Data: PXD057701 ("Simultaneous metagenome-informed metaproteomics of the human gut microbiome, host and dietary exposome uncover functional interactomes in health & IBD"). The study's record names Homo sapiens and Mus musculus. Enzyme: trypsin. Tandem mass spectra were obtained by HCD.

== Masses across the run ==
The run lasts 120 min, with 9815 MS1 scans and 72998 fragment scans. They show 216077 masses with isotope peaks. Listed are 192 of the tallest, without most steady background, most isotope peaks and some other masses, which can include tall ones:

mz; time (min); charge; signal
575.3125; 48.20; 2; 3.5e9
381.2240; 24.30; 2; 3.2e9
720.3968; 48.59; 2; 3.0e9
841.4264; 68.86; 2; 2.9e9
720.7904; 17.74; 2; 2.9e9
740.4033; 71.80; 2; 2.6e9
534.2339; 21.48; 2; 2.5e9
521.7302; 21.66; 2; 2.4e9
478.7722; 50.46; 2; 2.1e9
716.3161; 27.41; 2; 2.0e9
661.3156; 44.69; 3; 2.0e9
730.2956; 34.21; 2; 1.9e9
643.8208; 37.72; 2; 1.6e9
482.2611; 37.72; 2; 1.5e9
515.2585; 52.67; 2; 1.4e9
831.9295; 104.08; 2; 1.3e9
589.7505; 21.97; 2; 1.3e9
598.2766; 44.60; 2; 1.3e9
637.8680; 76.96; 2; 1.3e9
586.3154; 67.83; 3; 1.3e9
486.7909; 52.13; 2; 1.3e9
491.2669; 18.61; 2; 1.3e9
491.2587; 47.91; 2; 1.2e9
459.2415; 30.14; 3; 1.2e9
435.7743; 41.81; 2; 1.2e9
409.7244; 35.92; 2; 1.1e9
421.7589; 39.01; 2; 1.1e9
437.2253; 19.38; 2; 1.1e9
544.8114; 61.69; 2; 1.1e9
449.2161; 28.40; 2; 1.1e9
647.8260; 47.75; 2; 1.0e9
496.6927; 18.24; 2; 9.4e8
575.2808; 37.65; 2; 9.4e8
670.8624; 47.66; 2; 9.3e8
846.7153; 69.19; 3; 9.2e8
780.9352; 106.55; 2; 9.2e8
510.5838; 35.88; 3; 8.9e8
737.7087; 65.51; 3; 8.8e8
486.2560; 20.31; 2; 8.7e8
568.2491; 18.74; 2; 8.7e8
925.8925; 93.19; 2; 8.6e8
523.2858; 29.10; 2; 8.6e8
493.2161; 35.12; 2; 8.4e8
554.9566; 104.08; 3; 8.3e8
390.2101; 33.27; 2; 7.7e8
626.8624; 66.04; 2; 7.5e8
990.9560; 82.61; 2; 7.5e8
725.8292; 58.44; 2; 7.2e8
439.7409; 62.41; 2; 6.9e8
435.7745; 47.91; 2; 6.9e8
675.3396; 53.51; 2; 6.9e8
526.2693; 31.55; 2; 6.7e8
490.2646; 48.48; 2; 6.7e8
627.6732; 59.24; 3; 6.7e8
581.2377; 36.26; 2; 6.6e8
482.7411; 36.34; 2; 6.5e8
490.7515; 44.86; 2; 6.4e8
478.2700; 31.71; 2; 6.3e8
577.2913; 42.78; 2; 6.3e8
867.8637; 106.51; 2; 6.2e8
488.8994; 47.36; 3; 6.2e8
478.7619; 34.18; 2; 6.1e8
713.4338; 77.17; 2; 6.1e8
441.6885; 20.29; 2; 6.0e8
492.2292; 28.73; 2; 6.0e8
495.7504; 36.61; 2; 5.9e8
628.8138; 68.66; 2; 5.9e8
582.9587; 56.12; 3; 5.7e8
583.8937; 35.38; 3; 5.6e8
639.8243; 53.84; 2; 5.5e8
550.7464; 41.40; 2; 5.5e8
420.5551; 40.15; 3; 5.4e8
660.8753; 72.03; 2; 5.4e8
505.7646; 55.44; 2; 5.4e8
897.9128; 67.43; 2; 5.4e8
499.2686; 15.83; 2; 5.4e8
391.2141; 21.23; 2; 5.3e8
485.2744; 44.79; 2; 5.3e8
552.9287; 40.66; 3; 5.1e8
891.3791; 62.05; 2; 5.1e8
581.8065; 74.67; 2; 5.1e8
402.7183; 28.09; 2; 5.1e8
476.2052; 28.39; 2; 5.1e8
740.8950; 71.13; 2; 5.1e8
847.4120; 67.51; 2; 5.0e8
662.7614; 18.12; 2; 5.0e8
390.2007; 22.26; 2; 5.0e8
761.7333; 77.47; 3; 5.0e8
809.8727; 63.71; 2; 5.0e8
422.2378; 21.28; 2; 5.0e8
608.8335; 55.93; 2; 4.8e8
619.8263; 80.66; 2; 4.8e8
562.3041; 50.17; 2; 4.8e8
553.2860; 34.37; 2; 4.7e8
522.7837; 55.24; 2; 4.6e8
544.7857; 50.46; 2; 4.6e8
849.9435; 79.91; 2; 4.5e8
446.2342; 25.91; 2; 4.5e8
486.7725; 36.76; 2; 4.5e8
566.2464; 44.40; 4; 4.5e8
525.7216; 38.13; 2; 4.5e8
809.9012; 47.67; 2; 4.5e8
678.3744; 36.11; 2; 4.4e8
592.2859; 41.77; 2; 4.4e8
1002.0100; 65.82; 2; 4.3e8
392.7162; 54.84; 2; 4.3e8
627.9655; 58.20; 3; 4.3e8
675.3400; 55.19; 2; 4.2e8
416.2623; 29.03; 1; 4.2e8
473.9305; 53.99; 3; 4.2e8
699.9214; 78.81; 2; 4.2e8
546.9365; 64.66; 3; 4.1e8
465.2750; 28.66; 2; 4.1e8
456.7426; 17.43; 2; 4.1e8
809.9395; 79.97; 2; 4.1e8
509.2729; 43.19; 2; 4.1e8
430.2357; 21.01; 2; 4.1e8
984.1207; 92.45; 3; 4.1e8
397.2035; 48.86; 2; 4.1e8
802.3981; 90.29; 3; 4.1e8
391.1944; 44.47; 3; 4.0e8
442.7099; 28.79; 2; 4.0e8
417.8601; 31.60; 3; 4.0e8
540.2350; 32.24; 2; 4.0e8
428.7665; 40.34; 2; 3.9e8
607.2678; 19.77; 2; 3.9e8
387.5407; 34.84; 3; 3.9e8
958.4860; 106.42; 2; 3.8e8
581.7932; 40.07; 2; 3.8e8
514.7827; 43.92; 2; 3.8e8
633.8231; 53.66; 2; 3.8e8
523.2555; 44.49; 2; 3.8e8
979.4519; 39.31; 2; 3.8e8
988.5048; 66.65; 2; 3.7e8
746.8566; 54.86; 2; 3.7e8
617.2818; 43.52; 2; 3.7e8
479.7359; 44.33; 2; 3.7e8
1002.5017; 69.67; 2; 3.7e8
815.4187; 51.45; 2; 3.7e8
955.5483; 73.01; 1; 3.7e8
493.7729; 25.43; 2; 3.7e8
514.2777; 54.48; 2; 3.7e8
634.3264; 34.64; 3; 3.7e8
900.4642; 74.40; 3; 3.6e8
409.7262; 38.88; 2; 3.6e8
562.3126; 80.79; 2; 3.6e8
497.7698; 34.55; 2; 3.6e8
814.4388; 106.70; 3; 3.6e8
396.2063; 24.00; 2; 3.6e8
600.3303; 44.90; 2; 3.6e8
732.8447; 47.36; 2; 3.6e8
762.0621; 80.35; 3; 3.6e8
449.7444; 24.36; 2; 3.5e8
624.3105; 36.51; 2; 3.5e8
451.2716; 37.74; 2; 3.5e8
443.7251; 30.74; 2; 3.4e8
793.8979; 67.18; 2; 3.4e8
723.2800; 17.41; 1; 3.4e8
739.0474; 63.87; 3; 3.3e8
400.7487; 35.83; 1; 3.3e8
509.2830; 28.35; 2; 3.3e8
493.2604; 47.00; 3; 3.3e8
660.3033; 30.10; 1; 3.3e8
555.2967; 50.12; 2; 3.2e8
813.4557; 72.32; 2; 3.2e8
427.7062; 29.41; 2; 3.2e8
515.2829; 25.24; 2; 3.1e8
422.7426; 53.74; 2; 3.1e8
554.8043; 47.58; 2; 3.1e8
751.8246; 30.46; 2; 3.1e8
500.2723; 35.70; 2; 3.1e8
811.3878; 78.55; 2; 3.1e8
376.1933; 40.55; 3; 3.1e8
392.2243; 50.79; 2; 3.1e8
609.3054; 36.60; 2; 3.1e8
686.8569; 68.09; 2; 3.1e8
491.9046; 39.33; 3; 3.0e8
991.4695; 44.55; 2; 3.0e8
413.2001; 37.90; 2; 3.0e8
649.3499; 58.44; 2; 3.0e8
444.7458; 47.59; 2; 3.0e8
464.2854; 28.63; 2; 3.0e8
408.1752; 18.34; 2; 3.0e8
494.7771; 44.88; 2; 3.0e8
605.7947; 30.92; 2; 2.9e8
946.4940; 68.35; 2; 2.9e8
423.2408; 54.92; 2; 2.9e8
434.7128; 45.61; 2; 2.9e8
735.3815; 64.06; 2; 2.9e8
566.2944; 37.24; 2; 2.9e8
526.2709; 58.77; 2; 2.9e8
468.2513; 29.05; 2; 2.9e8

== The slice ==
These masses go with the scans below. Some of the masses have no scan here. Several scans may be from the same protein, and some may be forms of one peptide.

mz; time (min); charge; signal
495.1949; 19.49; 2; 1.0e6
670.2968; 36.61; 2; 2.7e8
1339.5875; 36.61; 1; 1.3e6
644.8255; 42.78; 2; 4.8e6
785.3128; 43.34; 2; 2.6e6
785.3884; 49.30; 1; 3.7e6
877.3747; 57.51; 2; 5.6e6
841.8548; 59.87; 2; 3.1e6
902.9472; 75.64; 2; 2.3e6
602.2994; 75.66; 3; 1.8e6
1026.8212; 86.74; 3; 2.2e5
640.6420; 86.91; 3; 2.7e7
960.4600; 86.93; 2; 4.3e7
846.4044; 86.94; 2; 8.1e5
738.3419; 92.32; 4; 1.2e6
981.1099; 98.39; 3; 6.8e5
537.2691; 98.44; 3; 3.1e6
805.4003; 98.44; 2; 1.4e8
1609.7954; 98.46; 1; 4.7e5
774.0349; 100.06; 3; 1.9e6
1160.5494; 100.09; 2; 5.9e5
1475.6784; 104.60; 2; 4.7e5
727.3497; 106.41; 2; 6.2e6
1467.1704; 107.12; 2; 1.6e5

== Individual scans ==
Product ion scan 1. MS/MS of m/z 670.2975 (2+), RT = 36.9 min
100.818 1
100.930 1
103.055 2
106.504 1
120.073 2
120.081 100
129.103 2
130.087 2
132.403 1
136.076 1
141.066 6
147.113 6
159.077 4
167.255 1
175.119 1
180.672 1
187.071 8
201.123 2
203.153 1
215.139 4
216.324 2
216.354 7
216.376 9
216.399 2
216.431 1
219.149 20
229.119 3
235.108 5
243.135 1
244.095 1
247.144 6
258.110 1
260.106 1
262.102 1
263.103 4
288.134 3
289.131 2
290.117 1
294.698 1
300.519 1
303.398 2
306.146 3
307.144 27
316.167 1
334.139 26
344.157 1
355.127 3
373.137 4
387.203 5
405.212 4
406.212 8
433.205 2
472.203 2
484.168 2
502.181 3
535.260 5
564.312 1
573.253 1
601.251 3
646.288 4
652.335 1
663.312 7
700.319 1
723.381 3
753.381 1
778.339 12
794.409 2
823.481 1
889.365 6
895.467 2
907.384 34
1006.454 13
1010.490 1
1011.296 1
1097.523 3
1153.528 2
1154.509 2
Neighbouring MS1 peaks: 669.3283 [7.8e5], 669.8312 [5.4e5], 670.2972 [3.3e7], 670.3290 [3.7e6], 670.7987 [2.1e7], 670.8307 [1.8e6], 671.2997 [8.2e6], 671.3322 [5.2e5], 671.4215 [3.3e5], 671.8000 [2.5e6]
Assigned peaks:
120.081 → Imm-F
907.384 → y7+
307.144 → y2+
334.139 → b3+
219.149 → int(FV-CO)
1006.454 → y8+
778.339 → y6+
406.212 → y3+
187.071 → b2+
663.312 → y5+
889.365 → y7-H2O+
247.144 → int(FV)
147.113 → y1+
235.108 → int(DF-CO)
535.260 → y4+
263.103 → int(DF)
159.077 → a2+
373.137 → int(EDQ)
646.288 → y5-NH3+
405.212 → a4+
502.181 → int(EDQE)
229.119 → int(VE)
355.127 → int(EDQ-H2O)
306.146 → a3+
130.087 → y1-NH3+
433.205 → b4+
129.103 → y1-H2O+
289.131 → y2-H2O+
1153.528 → y9+
472.203 → int(VEDQ)
201.123 → int(VE-CO)
260.106 → int(VC(+57.02))
258.110 → int(QE)
244.095 → int(DQ)
290.117 → y2-NH3+
Candidate: ADFVEDQEVC(+57.02)K
Estimated confidence: 0.99

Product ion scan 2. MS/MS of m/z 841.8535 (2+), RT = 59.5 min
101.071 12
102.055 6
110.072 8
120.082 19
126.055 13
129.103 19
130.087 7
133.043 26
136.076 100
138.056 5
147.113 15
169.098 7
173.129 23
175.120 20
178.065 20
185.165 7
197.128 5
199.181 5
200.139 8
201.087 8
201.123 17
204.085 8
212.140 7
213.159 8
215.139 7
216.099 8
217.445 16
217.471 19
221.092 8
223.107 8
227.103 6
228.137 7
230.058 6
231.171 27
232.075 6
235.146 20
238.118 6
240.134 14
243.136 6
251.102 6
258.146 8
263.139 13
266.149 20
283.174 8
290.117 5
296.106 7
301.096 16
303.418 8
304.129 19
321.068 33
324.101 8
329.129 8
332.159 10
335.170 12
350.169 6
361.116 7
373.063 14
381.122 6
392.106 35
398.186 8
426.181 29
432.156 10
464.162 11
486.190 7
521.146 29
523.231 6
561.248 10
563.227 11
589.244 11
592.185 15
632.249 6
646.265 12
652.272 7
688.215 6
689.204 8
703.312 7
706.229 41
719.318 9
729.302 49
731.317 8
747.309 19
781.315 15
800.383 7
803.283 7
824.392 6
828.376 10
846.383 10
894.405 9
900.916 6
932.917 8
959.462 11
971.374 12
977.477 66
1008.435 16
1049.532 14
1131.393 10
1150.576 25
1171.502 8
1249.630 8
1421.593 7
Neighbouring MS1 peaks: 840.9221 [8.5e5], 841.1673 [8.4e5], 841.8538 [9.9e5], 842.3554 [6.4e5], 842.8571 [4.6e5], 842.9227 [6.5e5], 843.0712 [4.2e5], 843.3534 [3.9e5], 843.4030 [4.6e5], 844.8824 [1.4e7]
Assigned peaks:
136.076 → Imm-Y
977.477 → y9+
706.229 → b6+
392.106 → b3+
321.068 → b2+
426.181 → int(PPAC(+57.02))
521.146 → b4+
231.171 → y2+
133.043 → a1+
266.149 → int(PPA)
592.185 → b5+
240.134 → int(GTV-H2O)
646.265 → int(PPAC(+57.02)YG)
971.374 → b9+
589.244 → int(PPAC(+57.02)Y)
959.462 → y9-H2O+
1131.393 → b10+
432.156 → int(C(+57.02)AEA)
329.129 → int(PAC(+57.02))
689.204 → b6-NH3+
213.159 → y2-H2O+
258.146 → int(GTV)
803.283 → b7+
361.116 → int(C(+57.02)AE)
381.122 → int(C(+57.02)YG)
688.215 → b6-H2O+
102.055 → Imm-E
Candidate: C(+57.02)C(+57.02)AEANPPAC(+57.02)YGTVL
Estimated confidence: 0.99

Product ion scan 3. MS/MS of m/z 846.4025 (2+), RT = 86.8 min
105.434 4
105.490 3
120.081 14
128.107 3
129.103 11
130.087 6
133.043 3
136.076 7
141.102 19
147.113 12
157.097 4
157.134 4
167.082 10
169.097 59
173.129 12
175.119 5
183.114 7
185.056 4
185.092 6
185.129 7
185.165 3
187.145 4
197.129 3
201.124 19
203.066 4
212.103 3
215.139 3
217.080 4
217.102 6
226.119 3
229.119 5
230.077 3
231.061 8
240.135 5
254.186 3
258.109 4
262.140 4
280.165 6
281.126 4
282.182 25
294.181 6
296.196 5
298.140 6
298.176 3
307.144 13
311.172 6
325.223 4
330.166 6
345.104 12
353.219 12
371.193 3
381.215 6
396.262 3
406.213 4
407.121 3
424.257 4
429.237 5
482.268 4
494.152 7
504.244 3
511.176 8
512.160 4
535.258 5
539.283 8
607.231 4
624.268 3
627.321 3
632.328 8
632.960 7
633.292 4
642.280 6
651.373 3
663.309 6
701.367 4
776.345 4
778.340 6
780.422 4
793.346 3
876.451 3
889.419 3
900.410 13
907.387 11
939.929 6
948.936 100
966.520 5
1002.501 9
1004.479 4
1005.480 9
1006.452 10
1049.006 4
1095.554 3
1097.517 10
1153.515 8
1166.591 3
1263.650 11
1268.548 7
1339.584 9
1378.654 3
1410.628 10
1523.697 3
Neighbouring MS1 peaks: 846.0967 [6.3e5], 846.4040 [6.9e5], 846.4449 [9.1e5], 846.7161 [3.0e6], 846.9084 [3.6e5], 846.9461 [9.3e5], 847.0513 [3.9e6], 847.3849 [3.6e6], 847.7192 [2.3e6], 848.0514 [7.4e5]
Compared with scan 1, this peptide measures about 352.21 Da heavier. The peaks in common include that scan's y2+, y3+, y4+, y5+, y6+, y7+, y8+ and y9+. Shifted by that mass: that scan's b2+ to 539.283 (b6+ here).
Assigned peaks:
169.097 → b2+
282.182 → b3+
141.102 → a2+
120.081 → Imm-F
307.144 → y2+
147.113 → y1+
353.219 → b4+
129.103 → y1-H2O+
907.387 → y7+
1410.628 → y12+
1006.452 → y8+
1339.584 → y11+
1153.515 → y9+
539.283 → b6+
1268.548 → y10+
778.340 → y6+
663.309 → y5+
130.087 → y1-NH3+
535.258 → y4+
325.223 → a4+
406.213 → y3+
258.109 → int(AAD)
424.257 → b5+
133.043 → Imm-C(cam)
254.186 → a3+
371.193 → int(IAAD)
396.262 → a5+
1523.697 → y13+
Candidate: PAIAADFVEDQEVC(+57.02)K
Estimated confidence: 0.99

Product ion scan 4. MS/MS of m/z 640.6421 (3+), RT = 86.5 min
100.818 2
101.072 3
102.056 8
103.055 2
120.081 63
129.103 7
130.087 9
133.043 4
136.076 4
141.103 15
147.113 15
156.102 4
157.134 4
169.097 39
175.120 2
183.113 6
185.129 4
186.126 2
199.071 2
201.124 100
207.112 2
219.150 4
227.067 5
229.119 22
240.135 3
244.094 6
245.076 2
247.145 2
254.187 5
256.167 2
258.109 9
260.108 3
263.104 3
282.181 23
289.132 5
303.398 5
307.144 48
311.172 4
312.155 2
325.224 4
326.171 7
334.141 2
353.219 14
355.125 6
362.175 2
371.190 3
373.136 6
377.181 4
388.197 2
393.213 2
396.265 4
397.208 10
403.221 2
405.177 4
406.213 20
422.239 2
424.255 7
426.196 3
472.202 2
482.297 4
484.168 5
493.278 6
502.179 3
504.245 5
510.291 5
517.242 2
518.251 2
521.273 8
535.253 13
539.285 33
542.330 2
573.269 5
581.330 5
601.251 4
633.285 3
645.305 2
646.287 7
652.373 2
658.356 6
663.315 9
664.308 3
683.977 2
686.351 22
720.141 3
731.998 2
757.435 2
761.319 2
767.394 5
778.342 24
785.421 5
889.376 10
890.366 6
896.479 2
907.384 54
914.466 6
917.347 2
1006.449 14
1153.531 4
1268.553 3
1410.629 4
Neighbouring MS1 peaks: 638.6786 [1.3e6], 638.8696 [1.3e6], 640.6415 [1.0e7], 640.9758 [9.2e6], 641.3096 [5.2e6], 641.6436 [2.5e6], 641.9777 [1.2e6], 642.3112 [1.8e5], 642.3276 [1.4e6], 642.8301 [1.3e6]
Against scan 3, this peptide measures about 228.11 Da heavier. The two peak together, so the shorter may have broken off the longer in the ion source. The peaks in common include scan 3's y4+, y5+, y6+, y7+, y8+, y9+, y10+ and y12+. Shifted by that mass: that scan's b2+ to 397.208 (b4+ here), b3+ to 510.291 (b5+ here), b4+ to 581.330 (b6+ here), b5+ to 652.373 (b7+ here), b6+ to 767.394 (b8+ here).
Assigned peaks:
201.124 → a2+
120.081 → Imm-F
907.384 → y7+
307.144 → y2+
169.097 → int(PA)
539.285 → int(PAIAAD)
778.342 → y6+
282.181 → int(LPA)
229.119 → b2+
406.213 → y3+
147.113 → y1+
141.103 → int(PA-CO)
1006.449 → y8+
353.219 → int(PAIA)
535.253 → y4+
397.208 → b4+
889.376 → y7-H2O+
258.109 → int(QE)
663.315 → y5+
130.087 → y1-NH3+
102.056 → Imm-E
129.103 → y1-H2O+
424.255 → int(PAIAA)
326.171 → b3+
646.287 → y5-NH3+
373.136 → int(EDQ)
914.466 → b9+
355.125 → int(EDQ-H2O)
244.094 → int(DQ)
227.067 → int(ED-H2O)
767.394 → b8+
581.330 → b6+
289.132 → y2-H2O+
510.291 → b5+
1410.629 → y12+
219.150 → int(FV-CO)
133.043 → Imm-C(cam)
1153.531 → y9+
185.129 → int(AI)
157.134 → int(AI-CO)
405.177 → int(AADF)
482.297 → a5+
502.179 → int(EDQE)
260.108 → int(VC(+57.02))
1268.553 → y10+
371.190 → int(IAAD)
263.104 → int(DF)
101.072 → Imm-Q
245.076 → int(ED)
652.373 → b7+
645.305 → y5-H2O+
472.202 → int(VEDQ)
334.141 → int(ADF)
247.145 → int(FV)
256.167 → int(AIA)
761.319 → y6-NH3+
517.242 → y4-H2O+
Candidate: DLPAIAADFVEDQEVC(+57.02)K
Estimated confidence: 0.99

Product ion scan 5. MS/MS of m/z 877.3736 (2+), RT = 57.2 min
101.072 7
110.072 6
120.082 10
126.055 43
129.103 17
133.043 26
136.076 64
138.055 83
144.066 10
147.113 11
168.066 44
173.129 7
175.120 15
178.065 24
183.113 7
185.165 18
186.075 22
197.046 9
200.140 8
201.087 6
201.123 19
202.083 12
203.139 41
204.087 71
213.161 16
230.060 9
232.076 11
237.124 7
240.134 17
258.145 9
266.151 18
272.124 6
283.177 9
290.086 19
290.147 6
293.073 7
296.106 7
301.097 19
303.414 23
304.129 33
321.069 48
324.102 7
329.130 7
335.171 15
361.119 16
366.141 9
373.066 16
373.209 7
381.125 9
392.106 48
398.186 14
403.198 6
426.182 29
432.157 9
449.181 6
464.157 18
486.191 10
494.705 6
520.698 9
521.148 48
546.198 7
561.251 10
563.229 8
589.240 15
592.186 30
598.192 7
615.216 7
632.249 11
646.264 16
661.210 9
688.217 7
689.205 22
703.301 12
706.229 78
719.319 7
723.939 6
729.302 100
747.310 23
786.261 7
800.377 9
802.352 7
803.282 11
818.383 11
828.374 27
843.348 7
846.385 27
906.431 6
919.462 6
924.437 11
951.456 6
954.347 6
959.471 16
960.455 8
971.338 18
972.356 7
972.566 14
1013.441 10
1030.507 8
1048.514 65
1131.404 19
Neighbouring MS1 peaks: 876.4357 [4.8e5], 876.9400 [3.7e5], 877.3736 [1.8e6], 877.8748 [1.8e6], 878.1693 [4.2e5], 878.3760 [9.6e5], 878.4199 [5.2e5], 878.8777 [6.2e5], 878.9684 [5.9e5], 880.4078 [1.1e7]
Against scan 2, this peptide measures about 71.04 Da heavier. Recurring here: that scan's b2+, b3+, b4+, b5+, b6+, b7+ and b10+. Moved by the same mass: scan 2's y9+ to 1048.514 (y10+ here).
Assigned peaks:
706.229 → b6+
1048.514 → y10+
136.076 → Imm-Y
521.148 → b4+
392.106 → b3+
321.069 → b2+
203.139 → y2+
592.186 → b5+
426.182 → int(PPAC(+57.02))
133.043 → a1+
689.205 → b6-NH3+
1131.404 → b10+
266.151 → int(PPA)
240.134 → int(GTV-H2O)
361.119 → int(C(+57.02)AE)
646.264 → int(PPAC(+57.02)YG)
589.240 → int(PPAC(+57.02)Y)
803.282 → b7+
258.145 → int(GTV)
381.125 → int(C(+57.02)YG)
432.157 → int(C(+57.02)AEA)
1030.507 → y10-H2O+
293.073 → a2+
329.130 → int(PAC(+57.02))
786.261 → b7-NH3+
688.217 → b6-H2O+
954.347 → b9-NH3+
272.124 → int(AEA)
951.456 → y9+
Candidate: C(+57.02)C(+57.02)AEANPPAC(+57.02)YGTVLA
Estimated confidence: 0.99

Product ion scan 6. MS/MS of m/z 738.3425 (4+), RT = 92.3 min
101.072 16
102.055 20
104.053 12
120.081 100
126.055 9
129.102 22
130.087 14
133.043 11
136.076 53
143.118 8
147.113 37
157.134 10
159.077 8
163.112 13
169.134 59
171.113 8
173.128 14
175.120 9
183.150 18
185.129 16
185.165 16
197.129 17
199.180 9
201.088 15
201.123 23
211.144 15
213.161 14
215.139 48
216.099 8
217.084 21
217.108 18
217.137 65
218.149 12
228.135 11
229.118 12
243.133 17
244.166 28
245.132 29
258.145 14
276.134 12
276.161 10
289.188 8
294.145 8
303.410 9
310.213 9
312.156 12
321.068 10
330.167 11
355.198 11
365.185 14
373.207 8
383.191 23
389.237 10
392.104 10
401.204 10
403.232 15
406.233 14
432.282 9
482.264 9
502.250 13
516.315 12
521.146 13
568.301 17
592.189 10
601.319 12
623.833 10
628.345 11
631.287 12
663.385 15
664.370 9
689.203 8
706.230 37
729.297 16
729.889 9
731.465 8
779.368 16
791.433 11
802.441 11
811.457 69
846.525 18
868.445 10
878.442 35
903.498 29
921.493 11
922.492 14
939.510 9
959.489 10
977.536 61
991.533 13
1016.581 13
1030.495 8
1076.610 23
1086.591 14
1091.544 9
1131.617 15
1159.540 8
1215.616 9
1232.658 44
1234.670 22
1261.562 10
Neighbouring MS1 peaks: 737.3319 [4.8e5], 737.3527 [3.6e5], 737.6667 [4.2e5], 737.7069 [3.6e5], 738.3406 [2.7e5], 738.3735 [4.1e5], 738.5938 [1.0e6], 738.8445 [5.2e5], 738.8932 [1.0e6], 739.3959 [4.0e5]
Against scan 5, the neutral mass is about 1196.61 Da heavier. The peaks in common include scan 5's b2+, b3+, b4+, b5+ and b6+.
Assigned peaks:
120.081 → Imm-F
811.457 → y7+
136.076 → Imm-Y
706.230 → b6+
147.113 → y1+
244.166 → y2+
129.102 → y1-H2O+
102.055 → Imm-E
568.301 → int(PLVEE)
101.072 → Imm-Q
1086.591 → y9+
406.233 → y7++
258.145 → int(GTV)
130.087 → y1-NH3+
922.492 → y8-NH3+
502.250 → y4+
521.146 → b4+
601.319 → y5+
791.433 → y14-H2O++
133.043 → a1+
921.493 → y8-H2O+
355.198 → y3-H2O+
321.068 → b2+
592.189 → b5+
392.104 → b3+
1215.616 → y10+
939.510 → y8+
310.213 → int(PLV)
689.203 → b6-NH3+
373.207 → y3+
Candidate: C(+57.02)C(+57.02)AEANPPAC(+57.02)YGTVLAEFQPLVEEPK
Estimated confidence: 0.99
Likely also present: LGEHNIDVLEGNEQFINAAK (3+, m/z 737.71): b2+ 171.113, y2+ 218.149, y3+ 289.188, y4+ 403.232, y5+ 516.315, y6+ 663.385, b7+ 779.368, b8+ 878.442, y10+ 1091.544

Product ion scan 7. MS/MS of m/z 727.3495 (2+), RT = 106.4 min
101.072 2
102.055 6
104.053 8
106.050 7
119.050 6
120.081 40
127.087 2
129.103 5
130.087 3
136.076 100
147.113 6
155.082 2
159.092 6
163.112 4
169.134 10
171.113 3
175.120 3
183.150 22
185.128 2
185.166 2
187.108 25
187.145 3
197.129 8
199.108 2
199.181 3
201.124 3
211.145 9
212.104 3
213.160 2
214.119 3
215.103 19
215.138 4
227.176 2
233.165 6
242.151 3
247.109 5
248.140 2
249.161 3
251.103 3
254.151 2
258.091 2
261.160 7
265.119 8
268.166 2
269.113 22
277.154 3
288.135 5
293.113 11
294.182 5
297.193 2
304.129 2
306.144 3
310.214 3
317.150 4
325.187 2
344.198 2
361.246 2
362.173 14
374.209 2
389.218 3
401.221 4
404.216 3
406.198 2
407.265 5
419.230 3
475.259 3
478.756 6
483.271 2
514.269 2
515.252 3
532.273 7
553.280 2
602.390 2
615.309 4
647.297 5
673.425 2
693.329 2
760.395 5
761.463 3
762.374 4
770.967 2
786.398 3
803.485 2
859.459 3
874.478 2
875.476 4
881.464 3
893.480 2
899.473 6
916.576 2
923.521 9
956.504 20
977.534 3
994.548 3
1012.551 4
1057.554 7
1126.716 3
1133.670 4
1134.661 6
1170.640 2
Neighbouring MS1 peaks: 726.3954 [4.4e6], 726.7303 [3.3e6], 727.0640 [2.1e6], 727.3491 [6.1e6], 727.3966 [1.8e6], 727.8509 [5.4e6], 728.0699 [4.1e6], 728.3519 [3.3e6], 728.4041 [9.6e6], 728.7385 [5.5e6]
Assigned peaks:
136.076 → Imm-Y
120.081 → Imm-F
187.108 → a2+
269.113 → y2+
215.103 → b2+
362.173 → b3+
293.113 → int(YE)
265.119 → int(YE-CO)
106.050 → y1+
532.273 → b5+
261.160 → int(FL)
102.055 → Imm-E
233.165 → int(FL-CO)
288.135 → int(GTF-H2O)
875.476 → b8-H2O+
615.309 → b6-H2O+
249.161 → int(LY-CO)
277.154 → int(LY)
419.230 → int(FLGT)
475.259 → b4+
306.144 → int(GTF)
171.113 → int(LG)
251.103 → y2-H2O+
406.198 → int(LYE)
514.269 → b5-H2O+
893.480 → b8+
Candidate: DVFLGTFLYEYS
Estimated confidence: 0.99

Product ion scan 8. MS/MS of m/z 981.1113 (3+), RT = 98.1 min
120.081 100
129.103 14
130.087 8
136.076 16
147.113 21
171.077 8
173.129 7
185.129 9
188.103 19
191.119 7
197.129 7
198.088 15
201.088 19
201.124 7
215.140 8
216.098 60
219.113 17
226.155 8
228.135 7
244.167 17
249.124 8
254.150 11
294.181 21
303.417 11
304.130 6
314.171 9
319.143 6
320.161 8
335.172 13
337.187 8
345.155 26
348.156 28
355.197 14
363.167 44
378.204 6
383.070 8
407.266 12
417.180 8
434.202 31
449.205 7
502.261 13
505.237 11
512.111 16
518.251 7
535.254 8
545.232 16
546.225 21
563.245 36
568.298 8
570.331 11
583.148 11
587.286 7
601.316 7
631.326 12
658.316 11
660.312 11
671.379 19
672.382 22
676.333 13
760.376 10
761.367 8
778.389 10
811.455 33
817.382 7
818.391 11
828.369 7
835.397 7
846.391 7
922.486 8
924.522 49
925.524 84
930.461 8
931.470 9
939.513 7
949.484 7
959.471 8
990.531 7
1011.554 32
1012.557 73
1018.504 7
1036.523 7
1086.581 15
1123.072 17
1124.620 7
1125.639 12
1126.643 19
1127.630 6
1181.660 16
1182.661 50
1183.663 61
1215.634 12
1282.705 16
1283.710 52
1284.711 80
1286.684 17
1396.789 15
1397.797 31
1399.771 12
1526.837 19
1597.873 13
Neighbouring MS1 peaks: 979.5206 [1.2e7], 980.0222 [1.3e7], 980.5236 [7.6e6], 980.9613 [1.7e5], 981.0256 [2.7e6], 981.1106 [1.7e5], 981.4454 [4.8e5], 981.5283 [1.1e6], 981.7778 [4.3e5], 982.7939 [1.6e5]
Compared with scan 6, the neutral mass is about 9.03 Da lighter. The peaks in common include that scan's y1+, y2+, y4+, y5+, y7+, y8+, y9+ and y10+. Moved by the same mass: that scan's b3+ to 383.070, b4+ to 512.111, b5+ to 583.148.
Assigned peaks:
120.081 → Imm-F
811.455 → y7+
147.113 → y1+
244.167 → y2+
1123.072 → y20++
1286.684 → y11+
136.076 → Imm-Y
512.111 → b4+
1086.581 → y9+
129.103 → y1-H2O+
355.197 → y3-H2O+
502.261 → y4+
1399.771 → y12+
1215.634 → y10+
583.148 → b5+
383.070 → b3+
130.087 → y1-NH3+
226.155 → y2-H2O+
922.486 → y8-NH3+
939.513 → y8+
601.316 → y5+
Candidate: C(+47.98)C(+57.02)AEANPPAC(+57.02)YGTVLAEFQPLVEEPK
Estimated confidence: 0.90

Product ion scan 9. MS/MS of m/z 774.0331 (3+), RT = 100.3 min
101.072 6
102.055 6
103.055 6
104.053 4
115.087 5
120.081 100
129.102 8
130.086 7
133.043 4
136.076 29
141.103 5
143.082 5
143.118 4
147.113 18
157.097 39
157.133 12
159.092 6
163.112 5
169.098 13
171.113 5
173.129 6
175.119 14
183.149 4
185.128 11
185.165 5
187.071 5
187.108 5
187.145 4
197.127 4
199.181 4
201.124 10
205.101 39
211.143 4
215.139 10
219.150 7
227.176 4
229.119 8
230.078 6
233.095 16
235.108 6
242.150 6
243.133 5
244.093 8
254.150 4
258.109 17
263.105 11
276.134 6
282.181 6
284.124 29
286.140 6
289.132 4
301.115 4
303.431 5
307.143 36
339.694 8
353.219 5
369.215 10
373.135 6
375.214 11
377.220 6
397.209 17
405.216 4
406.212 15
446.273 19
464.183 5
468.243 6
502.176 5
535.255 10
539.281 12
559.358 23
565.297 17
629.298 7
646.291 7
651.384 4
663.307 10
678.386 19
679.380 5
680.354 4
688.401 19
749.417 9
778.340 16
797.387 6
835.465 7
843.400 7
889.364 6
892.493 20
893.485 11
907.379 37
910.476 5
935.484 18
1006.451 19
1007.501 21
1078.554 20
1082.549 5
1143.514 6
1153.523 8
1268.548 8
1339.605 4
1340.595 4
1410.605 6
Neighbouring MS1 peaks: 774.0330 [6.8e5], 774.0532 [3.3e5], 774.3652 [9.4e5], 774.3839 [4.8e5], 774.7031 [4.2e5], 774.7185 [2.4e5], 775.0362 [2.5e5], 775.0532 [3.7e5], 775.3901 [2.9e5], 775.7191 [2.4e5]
Relative to scan 4, this peptide measures about 400.17 Da heavier. The peaks in common include scan 4's y3+, y4+, y5+, y6+, y7+, y8+, y9+ and y10+. Moved by the same mass: that scan's b2+ to 629.298 (b6+ here), b4+ to 797.387 (b8+ here), b5+ to 910.476 (b9+ here).
Assigned peaks:
120.081 → Imm-F
205.101 → a2+
907.379 → y7+
307.143 → y2+
284.124 → int(PAD)
1006.451 → y8+
147.113 → y1+
258.109 → int(AAD)
397.209 → int(PADL)
565.297 → int(PADLPA)
778.340 → y6+
233.095 → b2+
406.212 → y3+
539.281 → int(PAIAAD)
663.307 → y5+
535.255 → y4+
1153.523 → y9+
129.102 → y1-H2O+
1268.548 → y10+
646.291 → y5-NH3+
629.298 → b6+
130.086 → y1-NH3+
101.072 → Imm-Q
373.135 → int(EDQ)
797.387 → b8+
102.055 → Imm-E
889.364 → y7-H2O+
282.181 → int(LPA)
353.219 → int(PAIA)
910.476 → b9+
502.176 → int(EDQE)
289.132 → y2-H2O+
104.053 → Imm-M
133.043 → Imm-C(cam)
Candidate: TMPADLPAIAADFVEDQEVC(+57.02)K
Estimated confidence: 0.99

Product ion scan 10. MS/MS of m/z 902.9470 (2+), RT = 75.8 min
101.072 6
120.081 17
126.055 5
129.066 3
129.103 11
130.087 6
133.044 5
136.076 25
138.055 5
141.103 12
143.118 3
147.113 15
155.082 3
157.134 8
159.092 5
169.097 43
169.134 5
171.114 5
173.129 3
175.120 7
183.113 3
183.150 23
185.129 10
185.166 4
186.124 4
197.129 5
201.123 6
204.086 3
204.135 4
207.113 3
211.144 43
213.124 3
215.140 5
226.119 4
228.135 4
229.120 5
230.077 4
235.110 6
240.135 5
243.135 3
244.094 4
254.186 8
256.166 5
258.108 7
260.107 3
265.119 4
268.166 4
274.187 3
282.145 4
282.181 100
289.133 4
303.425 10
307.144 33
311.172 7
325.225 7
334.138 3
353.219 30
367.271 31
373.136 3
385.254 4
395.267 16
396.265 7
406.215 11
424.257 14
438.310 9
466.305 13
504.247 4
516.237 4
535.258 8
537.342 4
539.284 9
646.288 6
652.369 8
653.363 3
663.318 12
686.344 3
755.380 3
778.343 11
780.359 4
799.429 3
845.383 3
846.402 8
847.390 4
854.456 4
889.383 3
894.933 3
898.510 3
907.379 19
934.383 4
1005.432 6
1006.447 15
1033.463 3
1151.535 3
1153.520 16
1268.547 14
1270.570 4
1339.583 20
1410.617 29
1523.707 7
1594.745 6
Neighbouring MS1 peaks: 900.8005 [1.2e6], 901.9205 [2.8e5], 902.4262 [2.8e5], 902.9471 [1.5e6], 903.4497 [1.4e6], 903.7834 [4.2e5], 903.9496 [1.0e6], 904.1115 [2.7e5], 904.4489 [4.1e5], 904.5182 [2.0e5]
Against scan 3, the neutral mass is about 113.09 Da heavier. Shared peaks include that scan's y6+, y7+, y8+, y9+, y10+, y11+, y12+ and y13+. Shifted by that mass: scan 3's b2+ to 282.181 (b3+ here), b3+ to 395.267 (b4+ here), b4+ to 466.305 (b5+ here), b5+ to 537.342 (b6+ here), b6+ to 652.369 (b7+ here).
Assigned peaks:
282.181 → b3+
211.144 → b2+
169.097 → int(PA)
307.144 → y2+
367.271 → a4+
353.219 → int(PAIA)
1410.617 → y12+
183.150 → a2+
1339.583 → y11+
907.379 → y7+
120.081 → Imm-F
395.267 → b4+
1153.520 → y9+
147.113 → y1+
1006.447 → y8+
1268.547 → y10+
424.257 → int(PAIAA)
466.305 → b5+
663.318 → y5+
141.103 → int(PA-CO)
129.103 → y1-H2O+
778.343 → y6+
406.215 → y3+
185.129 → int(AI)
539.284 → int(PAIAAD)
438.310 → a5+
535.258 → y4+
652.369 → b7+
254.186 → a3+
846.402 → y15++
157.134 → int(AI-CO)
1523.707 → y13+
258.108 → int(QE)
201.123 → int(VE-CO)
1594.745 → y14+
646.288 → y5-NH3+
130.087 → y1-NH3+
101.072 → Imm-Q
133.044 → Imm-C(cam)
256.166 → int(AIA)
229.120 → int(VE)
537.342 → b6+
244.094 → int(DQ)
289.133 → y2-H2O+
799.429 → b8+
334.138 → int(ADF)
889.383 → y7-H2O+
898.510 → b9+
260.107 → int(VC(+57.02))
373.136 → int(EDQ)
Candidate: LPAIAADFVEDQEVC(+57.02)K
Estimated confidence: 0.99

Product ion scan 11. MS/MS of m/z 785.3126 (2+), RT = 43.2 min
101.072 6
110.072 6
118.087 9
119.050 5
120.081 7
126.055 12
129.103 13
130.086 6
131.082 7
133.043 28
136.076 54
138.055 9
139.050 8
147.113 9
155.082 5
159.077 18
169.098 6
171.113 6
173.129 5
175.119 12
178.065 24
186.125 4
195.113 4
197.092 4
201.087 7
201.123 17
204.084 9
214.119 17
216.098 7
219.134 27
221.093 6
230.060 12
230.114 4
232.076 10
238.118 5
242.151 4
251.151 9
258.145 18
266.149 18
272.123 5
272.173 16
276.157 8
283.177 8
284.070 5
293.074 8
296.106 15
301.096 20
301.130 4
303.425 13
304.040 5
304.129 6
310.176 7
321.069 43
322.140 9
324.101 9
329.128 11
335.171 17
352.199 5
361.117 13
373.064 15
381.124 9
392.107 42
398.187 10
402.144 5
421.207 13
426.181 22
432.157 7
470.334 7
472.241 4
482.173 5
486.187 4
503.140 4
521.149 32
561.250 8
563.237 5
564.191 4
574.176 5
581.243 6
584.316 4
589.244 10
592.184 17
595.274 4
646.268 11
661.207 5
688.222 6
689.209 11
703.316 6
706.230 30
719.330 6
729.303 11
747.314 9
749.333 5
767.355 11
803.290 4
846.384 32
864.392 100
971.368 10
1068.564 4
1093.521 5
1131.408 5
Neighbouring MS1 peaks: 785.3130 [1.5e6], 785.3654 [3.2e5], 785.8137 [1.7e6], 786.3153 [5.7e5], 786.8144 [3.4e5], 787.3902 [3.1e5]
Compared with scan 2, this peptide measures about 113.08 Da lighter. Shared peaks include that scan's b2+, b3+, b4+, b5+, b6+, b9+ and b10+. Moved by the same mass: that scan's y2+ to 118.087 (y1+ here), y9+ to 864.392 (y8+ here).
Assigned peaks:
864.392 → y8+
136.076 → Imm-Y
321.069 → b2+
392.107 → b3+
846.384 → y8-H2O+
521.149 → b4+
706.230 → b6+
133.043 → a1+
219.134 → y2+
426.181 → int(PPAC(+57.02))
258.145 → y3-H2O+
266.149 → int(PPA)
159.077 → int(GT)
592.184 → b5+
201.123 → y2-H2O+
296.106 → int(C(+57.02)Y-CO)
421.207 → y4-H2O+
361.117 → int(C(+57.02)AE)
689.209 → b6-NH3+
646.268 → int(PPAC(+57.02)YG)
329.128 → int(PAC(+57.02))
232.076 → int(C(+57.02)A)
971.368 → b9+
589.244 → int(PPAC(+57.02)Y)
381.124 → int(C(+57.02)YG)
322.140 → int(YGT)
118.087 → y1+
324.101 → int(C(+57.02)Y)
293.074 → a2+
276.157 → y3+
432.157 → int(C(+57.02)AEA)
131.082 → int(GT-CO)
201.087 → int(AE)
304.129 → int(YGT-H2O)
169.098 → int(PA)
688.222 → b6-H2O+
221.093 → int(YG)
581.243 → y5-H2O+
1131.408 → b10+
749.333 → y7-H2O+
482.173 → int(C(+57.02)YGT)
272.123 → int(AEA)
574.176 → b5-H2O+
564.191 → a5+
503.140 → b4-H2O+
195.113 → int(PP)
Candidate: C(+57.02)C(+57.02)AEANPPAC(+57.02)YGTV
Estimated confidence: 0.99

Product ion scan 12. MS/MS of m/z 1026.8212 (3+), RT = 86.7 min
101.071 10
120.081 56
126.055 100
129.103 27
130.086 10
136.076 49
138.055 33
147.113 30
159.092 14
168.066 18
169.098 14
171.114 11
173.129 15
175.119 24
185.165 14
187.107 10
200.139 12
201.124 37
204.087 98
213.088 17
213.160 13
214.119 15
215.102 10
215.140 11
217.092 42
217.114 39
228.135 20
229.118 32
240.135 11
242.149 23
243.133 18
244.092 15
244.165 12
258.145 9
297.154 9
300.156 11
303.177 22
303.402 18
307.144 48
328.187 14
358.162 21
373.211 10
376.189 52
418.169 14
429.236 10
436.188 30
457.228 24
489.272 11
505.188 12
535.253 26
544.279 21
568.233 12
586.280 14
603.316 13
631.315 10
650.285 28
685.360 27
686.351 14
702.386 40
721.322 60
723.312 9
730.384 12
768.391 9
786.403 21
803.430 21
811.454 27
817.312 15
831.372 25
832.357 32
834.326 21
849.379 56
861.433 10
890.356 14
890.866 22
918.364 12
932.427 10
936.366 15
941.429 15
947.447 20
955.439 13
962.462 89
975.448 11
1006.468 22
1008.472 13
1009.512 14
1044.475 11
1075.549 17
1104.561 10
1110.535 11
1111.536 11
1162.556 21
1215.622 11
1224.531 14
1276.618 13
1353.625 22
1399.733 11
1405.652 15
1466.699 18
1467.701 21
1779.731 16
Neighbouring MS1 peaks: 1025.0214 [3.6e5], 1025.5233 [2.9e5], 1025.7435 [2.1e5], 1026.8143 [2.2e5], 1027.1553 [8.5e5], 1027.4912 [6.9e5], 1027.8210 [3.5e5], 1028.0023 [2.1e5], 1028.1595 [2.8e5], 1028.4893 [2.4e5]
Assigned peaks: no assignments
Candidate: unidentified

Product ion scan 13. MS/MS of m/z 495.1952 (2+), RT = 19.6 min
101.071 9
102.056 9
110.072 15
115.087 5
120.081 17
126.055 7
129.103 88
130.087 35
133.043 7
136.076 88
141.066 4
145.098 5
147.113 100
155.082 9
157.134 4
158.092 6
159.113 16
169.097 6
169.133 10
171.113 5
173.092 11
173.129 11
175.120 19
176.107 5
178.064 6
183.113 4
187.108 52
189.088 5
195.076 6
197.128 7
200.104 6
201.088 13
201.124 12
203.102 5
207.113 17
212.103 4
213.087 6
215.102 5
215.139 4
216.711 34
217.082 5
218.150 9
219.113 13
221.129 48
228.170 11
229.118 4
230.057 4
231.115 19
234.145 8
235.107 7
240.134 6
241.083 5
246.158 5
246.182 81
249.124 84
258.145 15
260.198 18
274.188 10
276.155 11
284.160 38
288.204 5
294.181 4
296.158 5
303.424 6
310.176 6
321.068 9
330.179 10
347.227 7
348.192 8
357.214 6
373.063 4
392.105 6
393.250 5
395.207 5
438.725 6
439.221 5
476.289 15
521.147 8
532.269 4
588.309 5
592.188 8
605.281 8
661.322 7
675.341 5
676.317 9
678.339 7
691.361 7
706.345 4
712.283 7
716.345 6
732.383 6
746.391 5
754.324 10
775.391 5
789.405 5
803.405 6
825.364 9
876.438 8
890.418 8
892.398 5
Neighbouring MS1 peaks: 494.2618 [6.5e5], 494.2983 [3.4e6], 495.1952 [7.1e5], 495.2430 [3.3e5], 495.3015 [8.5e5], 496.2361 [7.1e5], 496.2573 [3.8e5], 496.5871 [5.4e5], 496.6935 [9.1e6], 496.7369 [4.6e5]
Against scan 11, the neutral mass is about 580.23 Da lighter. Shared peaks include that scan's b2+, b3+, b4+ and b5+. Moved by the same mass: scan 11's y8+ to 284.160 (y3+ here).
Assigned peaks:
187.108 → y2+
284.160 → y3+
321.068 → b2+
102.056 → Imm-E
521.147 → b4+
592.188 → b5+
133.043 → a1+
392.105 → b3+
169.097 → y2-H2O+
Candidate: C(+57.02)C(+57.02)AEANPPA
Estimated confidence: 0.75

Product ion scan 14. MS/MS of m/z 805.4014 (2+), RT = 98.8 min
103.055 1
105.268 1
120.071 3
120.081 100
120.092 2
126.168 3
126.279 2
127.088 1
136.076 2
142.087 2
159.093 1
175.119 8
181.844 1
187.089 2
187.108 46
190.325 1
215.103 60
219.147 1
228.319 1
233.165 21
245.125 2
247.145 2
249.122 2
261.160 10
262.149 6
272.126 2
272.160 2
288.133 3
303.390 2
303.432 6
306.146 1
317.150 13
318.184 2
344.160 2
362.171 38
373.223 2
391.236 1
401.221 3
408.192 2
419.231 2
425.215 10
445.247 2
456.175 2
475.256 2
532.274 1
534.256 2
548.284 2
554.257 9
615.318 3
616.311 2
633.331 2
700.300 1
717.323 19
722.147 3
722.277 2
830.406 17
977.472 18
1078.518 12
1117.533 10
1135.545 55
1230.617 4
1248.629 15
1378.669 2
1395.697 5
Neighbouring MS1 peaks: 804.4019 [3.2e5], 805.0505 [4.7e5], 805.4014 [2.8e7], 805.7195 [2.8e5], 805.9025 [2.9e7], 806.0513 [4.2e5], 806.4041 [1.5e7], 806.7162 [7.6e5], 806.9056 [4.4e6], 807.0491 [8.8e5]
Compared with scan 7, this peptide measures about 156.10 Da heavier. The peaks in common include scan 7's b2+, b3+, b4+ and b5+. Moved by the same mass: scan 7's y1+ to 262.149 (y2+ here), y2+ to 425.215 (y3+ here).
Assigned peaks:
120.081 → Imm-F
215.103 → b2+
1135.545 → y9+
187.108 → a2+
362.171 → b3+
233.165 → int(FL-CO)
717.323 → y5+
977.472 → y7+
830.406 → y6+
1248.629 → y10+
1078.518 → y8+
425.215 → y3+
1117.533 → y9-H2O+
261.160 → int(FL)
554.257 → y4+
175.119 → y1+
262.149 → y2+
1395.697 → y11+
1230.617 → y10-H2O+
288.133 → int(GTF-H2O)
615.318 → b6-H2O+
272.160 → int(LGT)
318.184 → int(FLG)
247.145 → int(VF)
419.231 → int(FLGT)
475.256 → b4+
633.331 → b6+
408.192 → y3-NH3+
136.076 → Imm-Y
245.125 → y2-NH3+
344.160 → b3-H2O+
616.311 → y10-NH3++
1378.669 → y11-NH3+
456.175 → int(YEY)
249.122 → int(TF)
700.300 → y5-NH3+
306.146 → int(GTF)
532.274 → b5+
Candidate: DVFLGTFLYEYSR
Estimated confidence: 0.99

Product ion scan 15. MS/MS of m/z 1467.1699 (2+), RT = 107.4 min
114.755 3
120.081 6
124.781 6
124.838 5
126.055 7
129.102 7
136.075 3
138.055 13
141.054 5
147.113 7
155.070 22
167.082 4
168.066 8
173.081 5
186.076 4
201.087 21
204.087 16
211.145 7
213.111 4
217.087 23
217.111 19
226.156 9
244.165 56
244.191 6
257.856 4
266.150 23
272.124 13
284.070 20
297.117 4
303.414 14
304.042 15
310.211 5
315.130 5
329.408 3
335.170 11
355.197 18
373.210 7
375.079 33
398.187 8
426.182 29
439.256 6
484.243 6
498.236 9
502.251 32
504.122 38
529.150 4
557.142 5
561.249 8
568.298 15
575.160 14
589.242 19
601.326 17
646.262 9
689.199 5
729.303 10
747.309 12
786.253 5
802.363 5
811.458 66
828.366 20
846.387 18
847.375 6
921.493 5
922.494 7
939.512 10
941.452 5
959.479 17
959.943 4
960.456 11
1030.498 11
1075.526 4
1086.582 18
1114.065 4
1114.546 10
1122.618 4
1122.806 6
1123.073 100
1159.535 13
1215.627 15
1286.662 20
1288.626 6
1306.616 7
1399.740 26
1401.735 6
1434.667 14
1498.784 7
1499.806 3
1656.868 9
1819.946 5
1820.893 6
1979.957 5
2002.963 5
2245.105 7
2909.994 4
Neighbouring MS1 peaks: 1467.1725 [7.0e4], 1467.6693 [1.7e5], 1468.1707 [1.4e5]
Relative to scan 6, this peptide measures about 17.02 Da lighter. Recurring here: scan 6's y2+, y3+, y4+, y5+, y7+, y8+, y9+ and y10+. Moved by the same mass: scan 6's b3+ to 375.079, b4+ to 504.122, b5+ to 575.160, b6+ to 689.199.
Assigned peaks:
1123.073 → y20++
811.458 → y7+
244.165 → y2+
504.122 → b4+
375.079 → b3+
502.251 → y4+
426.182 → int(PPAC(+57.02))
1399.740 → y12+
266.150 → int(PPA)
201.087 → int(AE)
1286.662 → y11+
589.242 → int(PPAC(+57.02)Y)
355.197 → y3-H2O+
1086.582 → y9+
601.326 → y5+
568.298 → int(PLVEE)
1215.627 → y10+
304.042 → b2+
575.160 → b5+
272.124 → int(AEA)
1114.546 → y20-NH3++
939.512 → y8+
226.156 → y2-H2O+
646.262 → int(PPAC(+57.02)YG)
1656.868 → y15+
373.210 → y3+
147.113 → y1+
211.145 → int(PL)
129.102 → y1-H2O+
2245.105 → y20+
922.494 → y8-NH3+
120.081 → Imm-F
484.243 → y4-H2O+
439.256 → int(PLVE)
310.211 → int(PLV)
689.199 → b6+
315.130 → int(EAN)
1979.957 → y17+
1819.946 → y16+
921.493 → y8-H2O+
557.142 → b5-H2O+
786.253 → b7+
1114.065 → y20-H2O++
297.117 → int(EAN-H2O)
136.075 → Imm-Y
Candidate: C(+39.99)C(+57.02)AEANPPAC(+57.02)YGTVLAEFQPLVEEPK
Estimated confidence: 0.90

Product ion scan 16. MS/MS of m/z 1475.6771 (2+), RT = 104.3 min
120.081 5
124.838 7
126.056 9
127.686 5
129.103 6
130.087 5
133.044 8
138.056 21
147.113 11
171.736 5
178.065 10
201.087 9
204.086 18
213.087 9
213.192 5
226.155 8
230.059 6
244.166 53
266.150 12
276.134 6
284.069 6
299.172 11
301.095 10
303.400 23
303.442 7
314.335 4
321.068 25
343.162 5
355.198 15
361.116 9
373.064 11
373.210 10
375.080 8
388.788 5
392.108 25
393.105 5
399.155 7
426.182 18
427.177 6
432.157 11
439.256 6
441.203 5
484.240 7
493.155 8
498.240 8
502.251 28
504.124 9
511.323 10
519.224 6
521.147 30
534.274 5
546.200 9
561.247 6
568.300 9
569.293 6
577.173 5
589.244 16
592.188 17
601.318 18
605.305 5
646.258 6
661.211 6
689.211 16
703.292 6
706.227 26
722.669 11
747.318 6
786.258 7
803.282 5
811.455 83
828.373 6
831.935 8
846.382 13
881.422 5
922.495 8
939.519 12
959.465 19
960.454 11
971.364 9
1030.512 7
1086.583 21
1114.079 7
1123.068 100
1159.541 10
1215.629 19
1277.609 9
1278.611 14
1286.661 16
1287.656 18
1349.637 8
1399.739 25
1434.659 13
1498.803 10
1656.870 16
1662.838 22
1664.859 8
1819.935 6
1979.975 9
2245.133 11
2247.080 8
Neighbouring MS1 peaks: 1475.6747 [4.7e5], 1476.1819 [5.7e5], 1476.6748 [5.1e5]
The same neutral mass as scan 6, in a different charge state, but 12 min later. Shared peaks include scan 6's y2+, y3+, y4+, y5+, y7+, y8+, y9+ and y10+.
Assigned peaks:
1123.068 → y20++
811.455 → y7+
244.166 → y2+
521.147 → b4+
502.251 → y4+
706.227 → b6+
1399.739 → y12+
321.068 → b2+
392.108 → b3+
1086.583 → y9+
1215.629 → y10+
426.182 → int(PPAC(+57.02))
601.318 → y5+
1287.656 → y11+ iso1
592.188 → b5+
1286.661 → y11+
1656.870 → y15+
689.211 → b6-NH3+
589.244 → int(PPAC(+57.02)Y)
355.198 → y3-H2O+
939.519 → y8+
266.150 → int(PPA)
432.157 → int(C(+57.02)AEA)
147.113 → y1+
2245.133 → y20+
373.210 → y3+
1498.803 → y13+
1979.975 → y17+
971.364 → b9+
568.300 → int(PLVEE)
201.087 → int(AE)
361.116 → int(C(+57.02)AE)
493.155 → a4+
226.155 → y2-H2O+
922.495 → y8-NH3+
133.044 → a1+
786.258 → b7-NH3+
1114.079 → y20-H2O++
484.240 → y4-H2O+
1819.935 → y16+
276.134 → int(FQ)
439.256 → int(PLVE)
129.103 → y1-H2O+
120.081 → Imm-F
130.087 → y1-NH3+
803.282 → b7+
Candidate: C(+57.02)C(+57.02)AEANPPAC(+57.02)YGTVLAEFQPLVEEPK
Estimated confidence: 0.99

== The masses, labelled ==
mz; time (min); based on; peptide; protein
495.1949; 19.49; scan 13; C(+57.02)C(+57.02)AEANPPA (uncertain); Alb, if the peptide is right
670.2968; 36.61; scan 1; ADFVEDQEVC(+57.02)K; Alb
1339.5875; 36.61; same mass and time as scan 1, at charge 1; ADFVEDQEVC(+57.02)K; Alb
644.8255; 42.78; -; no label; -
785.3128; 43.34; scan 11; C(+57.02)C(+57.02)AEANPPAC(+57.02)YGTV; Alb
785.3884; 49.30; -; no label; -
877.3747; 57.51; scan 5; C(+57.02)C(+57.02)AEANPPAC(+57.02)YGTVLA; Alb
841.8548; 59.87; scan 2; C(+57.02)C(+57.02)AEANPPAC(+57.02)YGTVL; Alb
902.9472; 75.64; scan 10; LPAIAADFVEDQEVC(+57.02)K; Alb
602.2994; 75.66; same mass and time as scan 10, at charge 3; LPAIAADFVEDQEVC(+57.02)K; Alb
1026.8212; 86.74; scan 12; no label; -
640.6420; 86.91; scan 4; DLPAIAADFVEDQEVC(+57.02)K; Alb
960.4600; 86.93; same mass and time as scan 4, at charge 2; DLPAIAADFVEDQEVC(+57.02)K; Alb
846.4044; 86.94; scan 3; PAIAADFVEDQEVC(+57.02)K; Alb
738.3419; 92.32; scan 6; C(+57.02)C(+57.02)AEANPPAC(+57.02)YGTVLAEFQPLVEEPK; Alb
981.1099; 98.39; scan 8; C(+47.98)C(+57.02)AEANPPAC(+57.02)YGTVLAEFQPLVEEPK; Alb
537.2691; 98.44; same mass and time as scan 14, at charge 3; DVFLGTFLYEYSR; Alb
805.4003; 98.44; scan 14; DVFLGTFLYEYSR; Alb
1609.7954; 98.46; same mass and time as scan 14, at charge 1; DVFLGTFLYEYSR; Alb
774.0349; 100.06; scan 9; TMPADLPAIAADFVEDQEVC(+57.02)K; Alb
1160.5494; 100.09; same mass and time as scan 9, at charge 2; TMPADLPAIAADFVEDQEVC(+57.02)K; Alb
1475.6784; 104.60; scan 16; C(+57.02)C(+57.02)AEANPPAC(+57.02)YGTVLAEFQPLVEEPK; Alb
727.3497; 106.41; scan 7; DVFLGTFLYEYS; Alb
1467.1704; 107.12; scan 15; C(+39.99)C(+57.02)AEANPPAC(+57.02)YGTVLAEFQPLVEEPK; Alb

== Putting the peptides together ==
- Scans 1, 2, 3, 4, 5, 6, 7, 8, 9, 10, 11, 14, 15 and 16: 11 peptides of Albumin (Alb, P07724, Mus musculus). These scans cover residues 321-341, 348-360 and 384-409 of its 608 residues. Scan 13 may belong here too.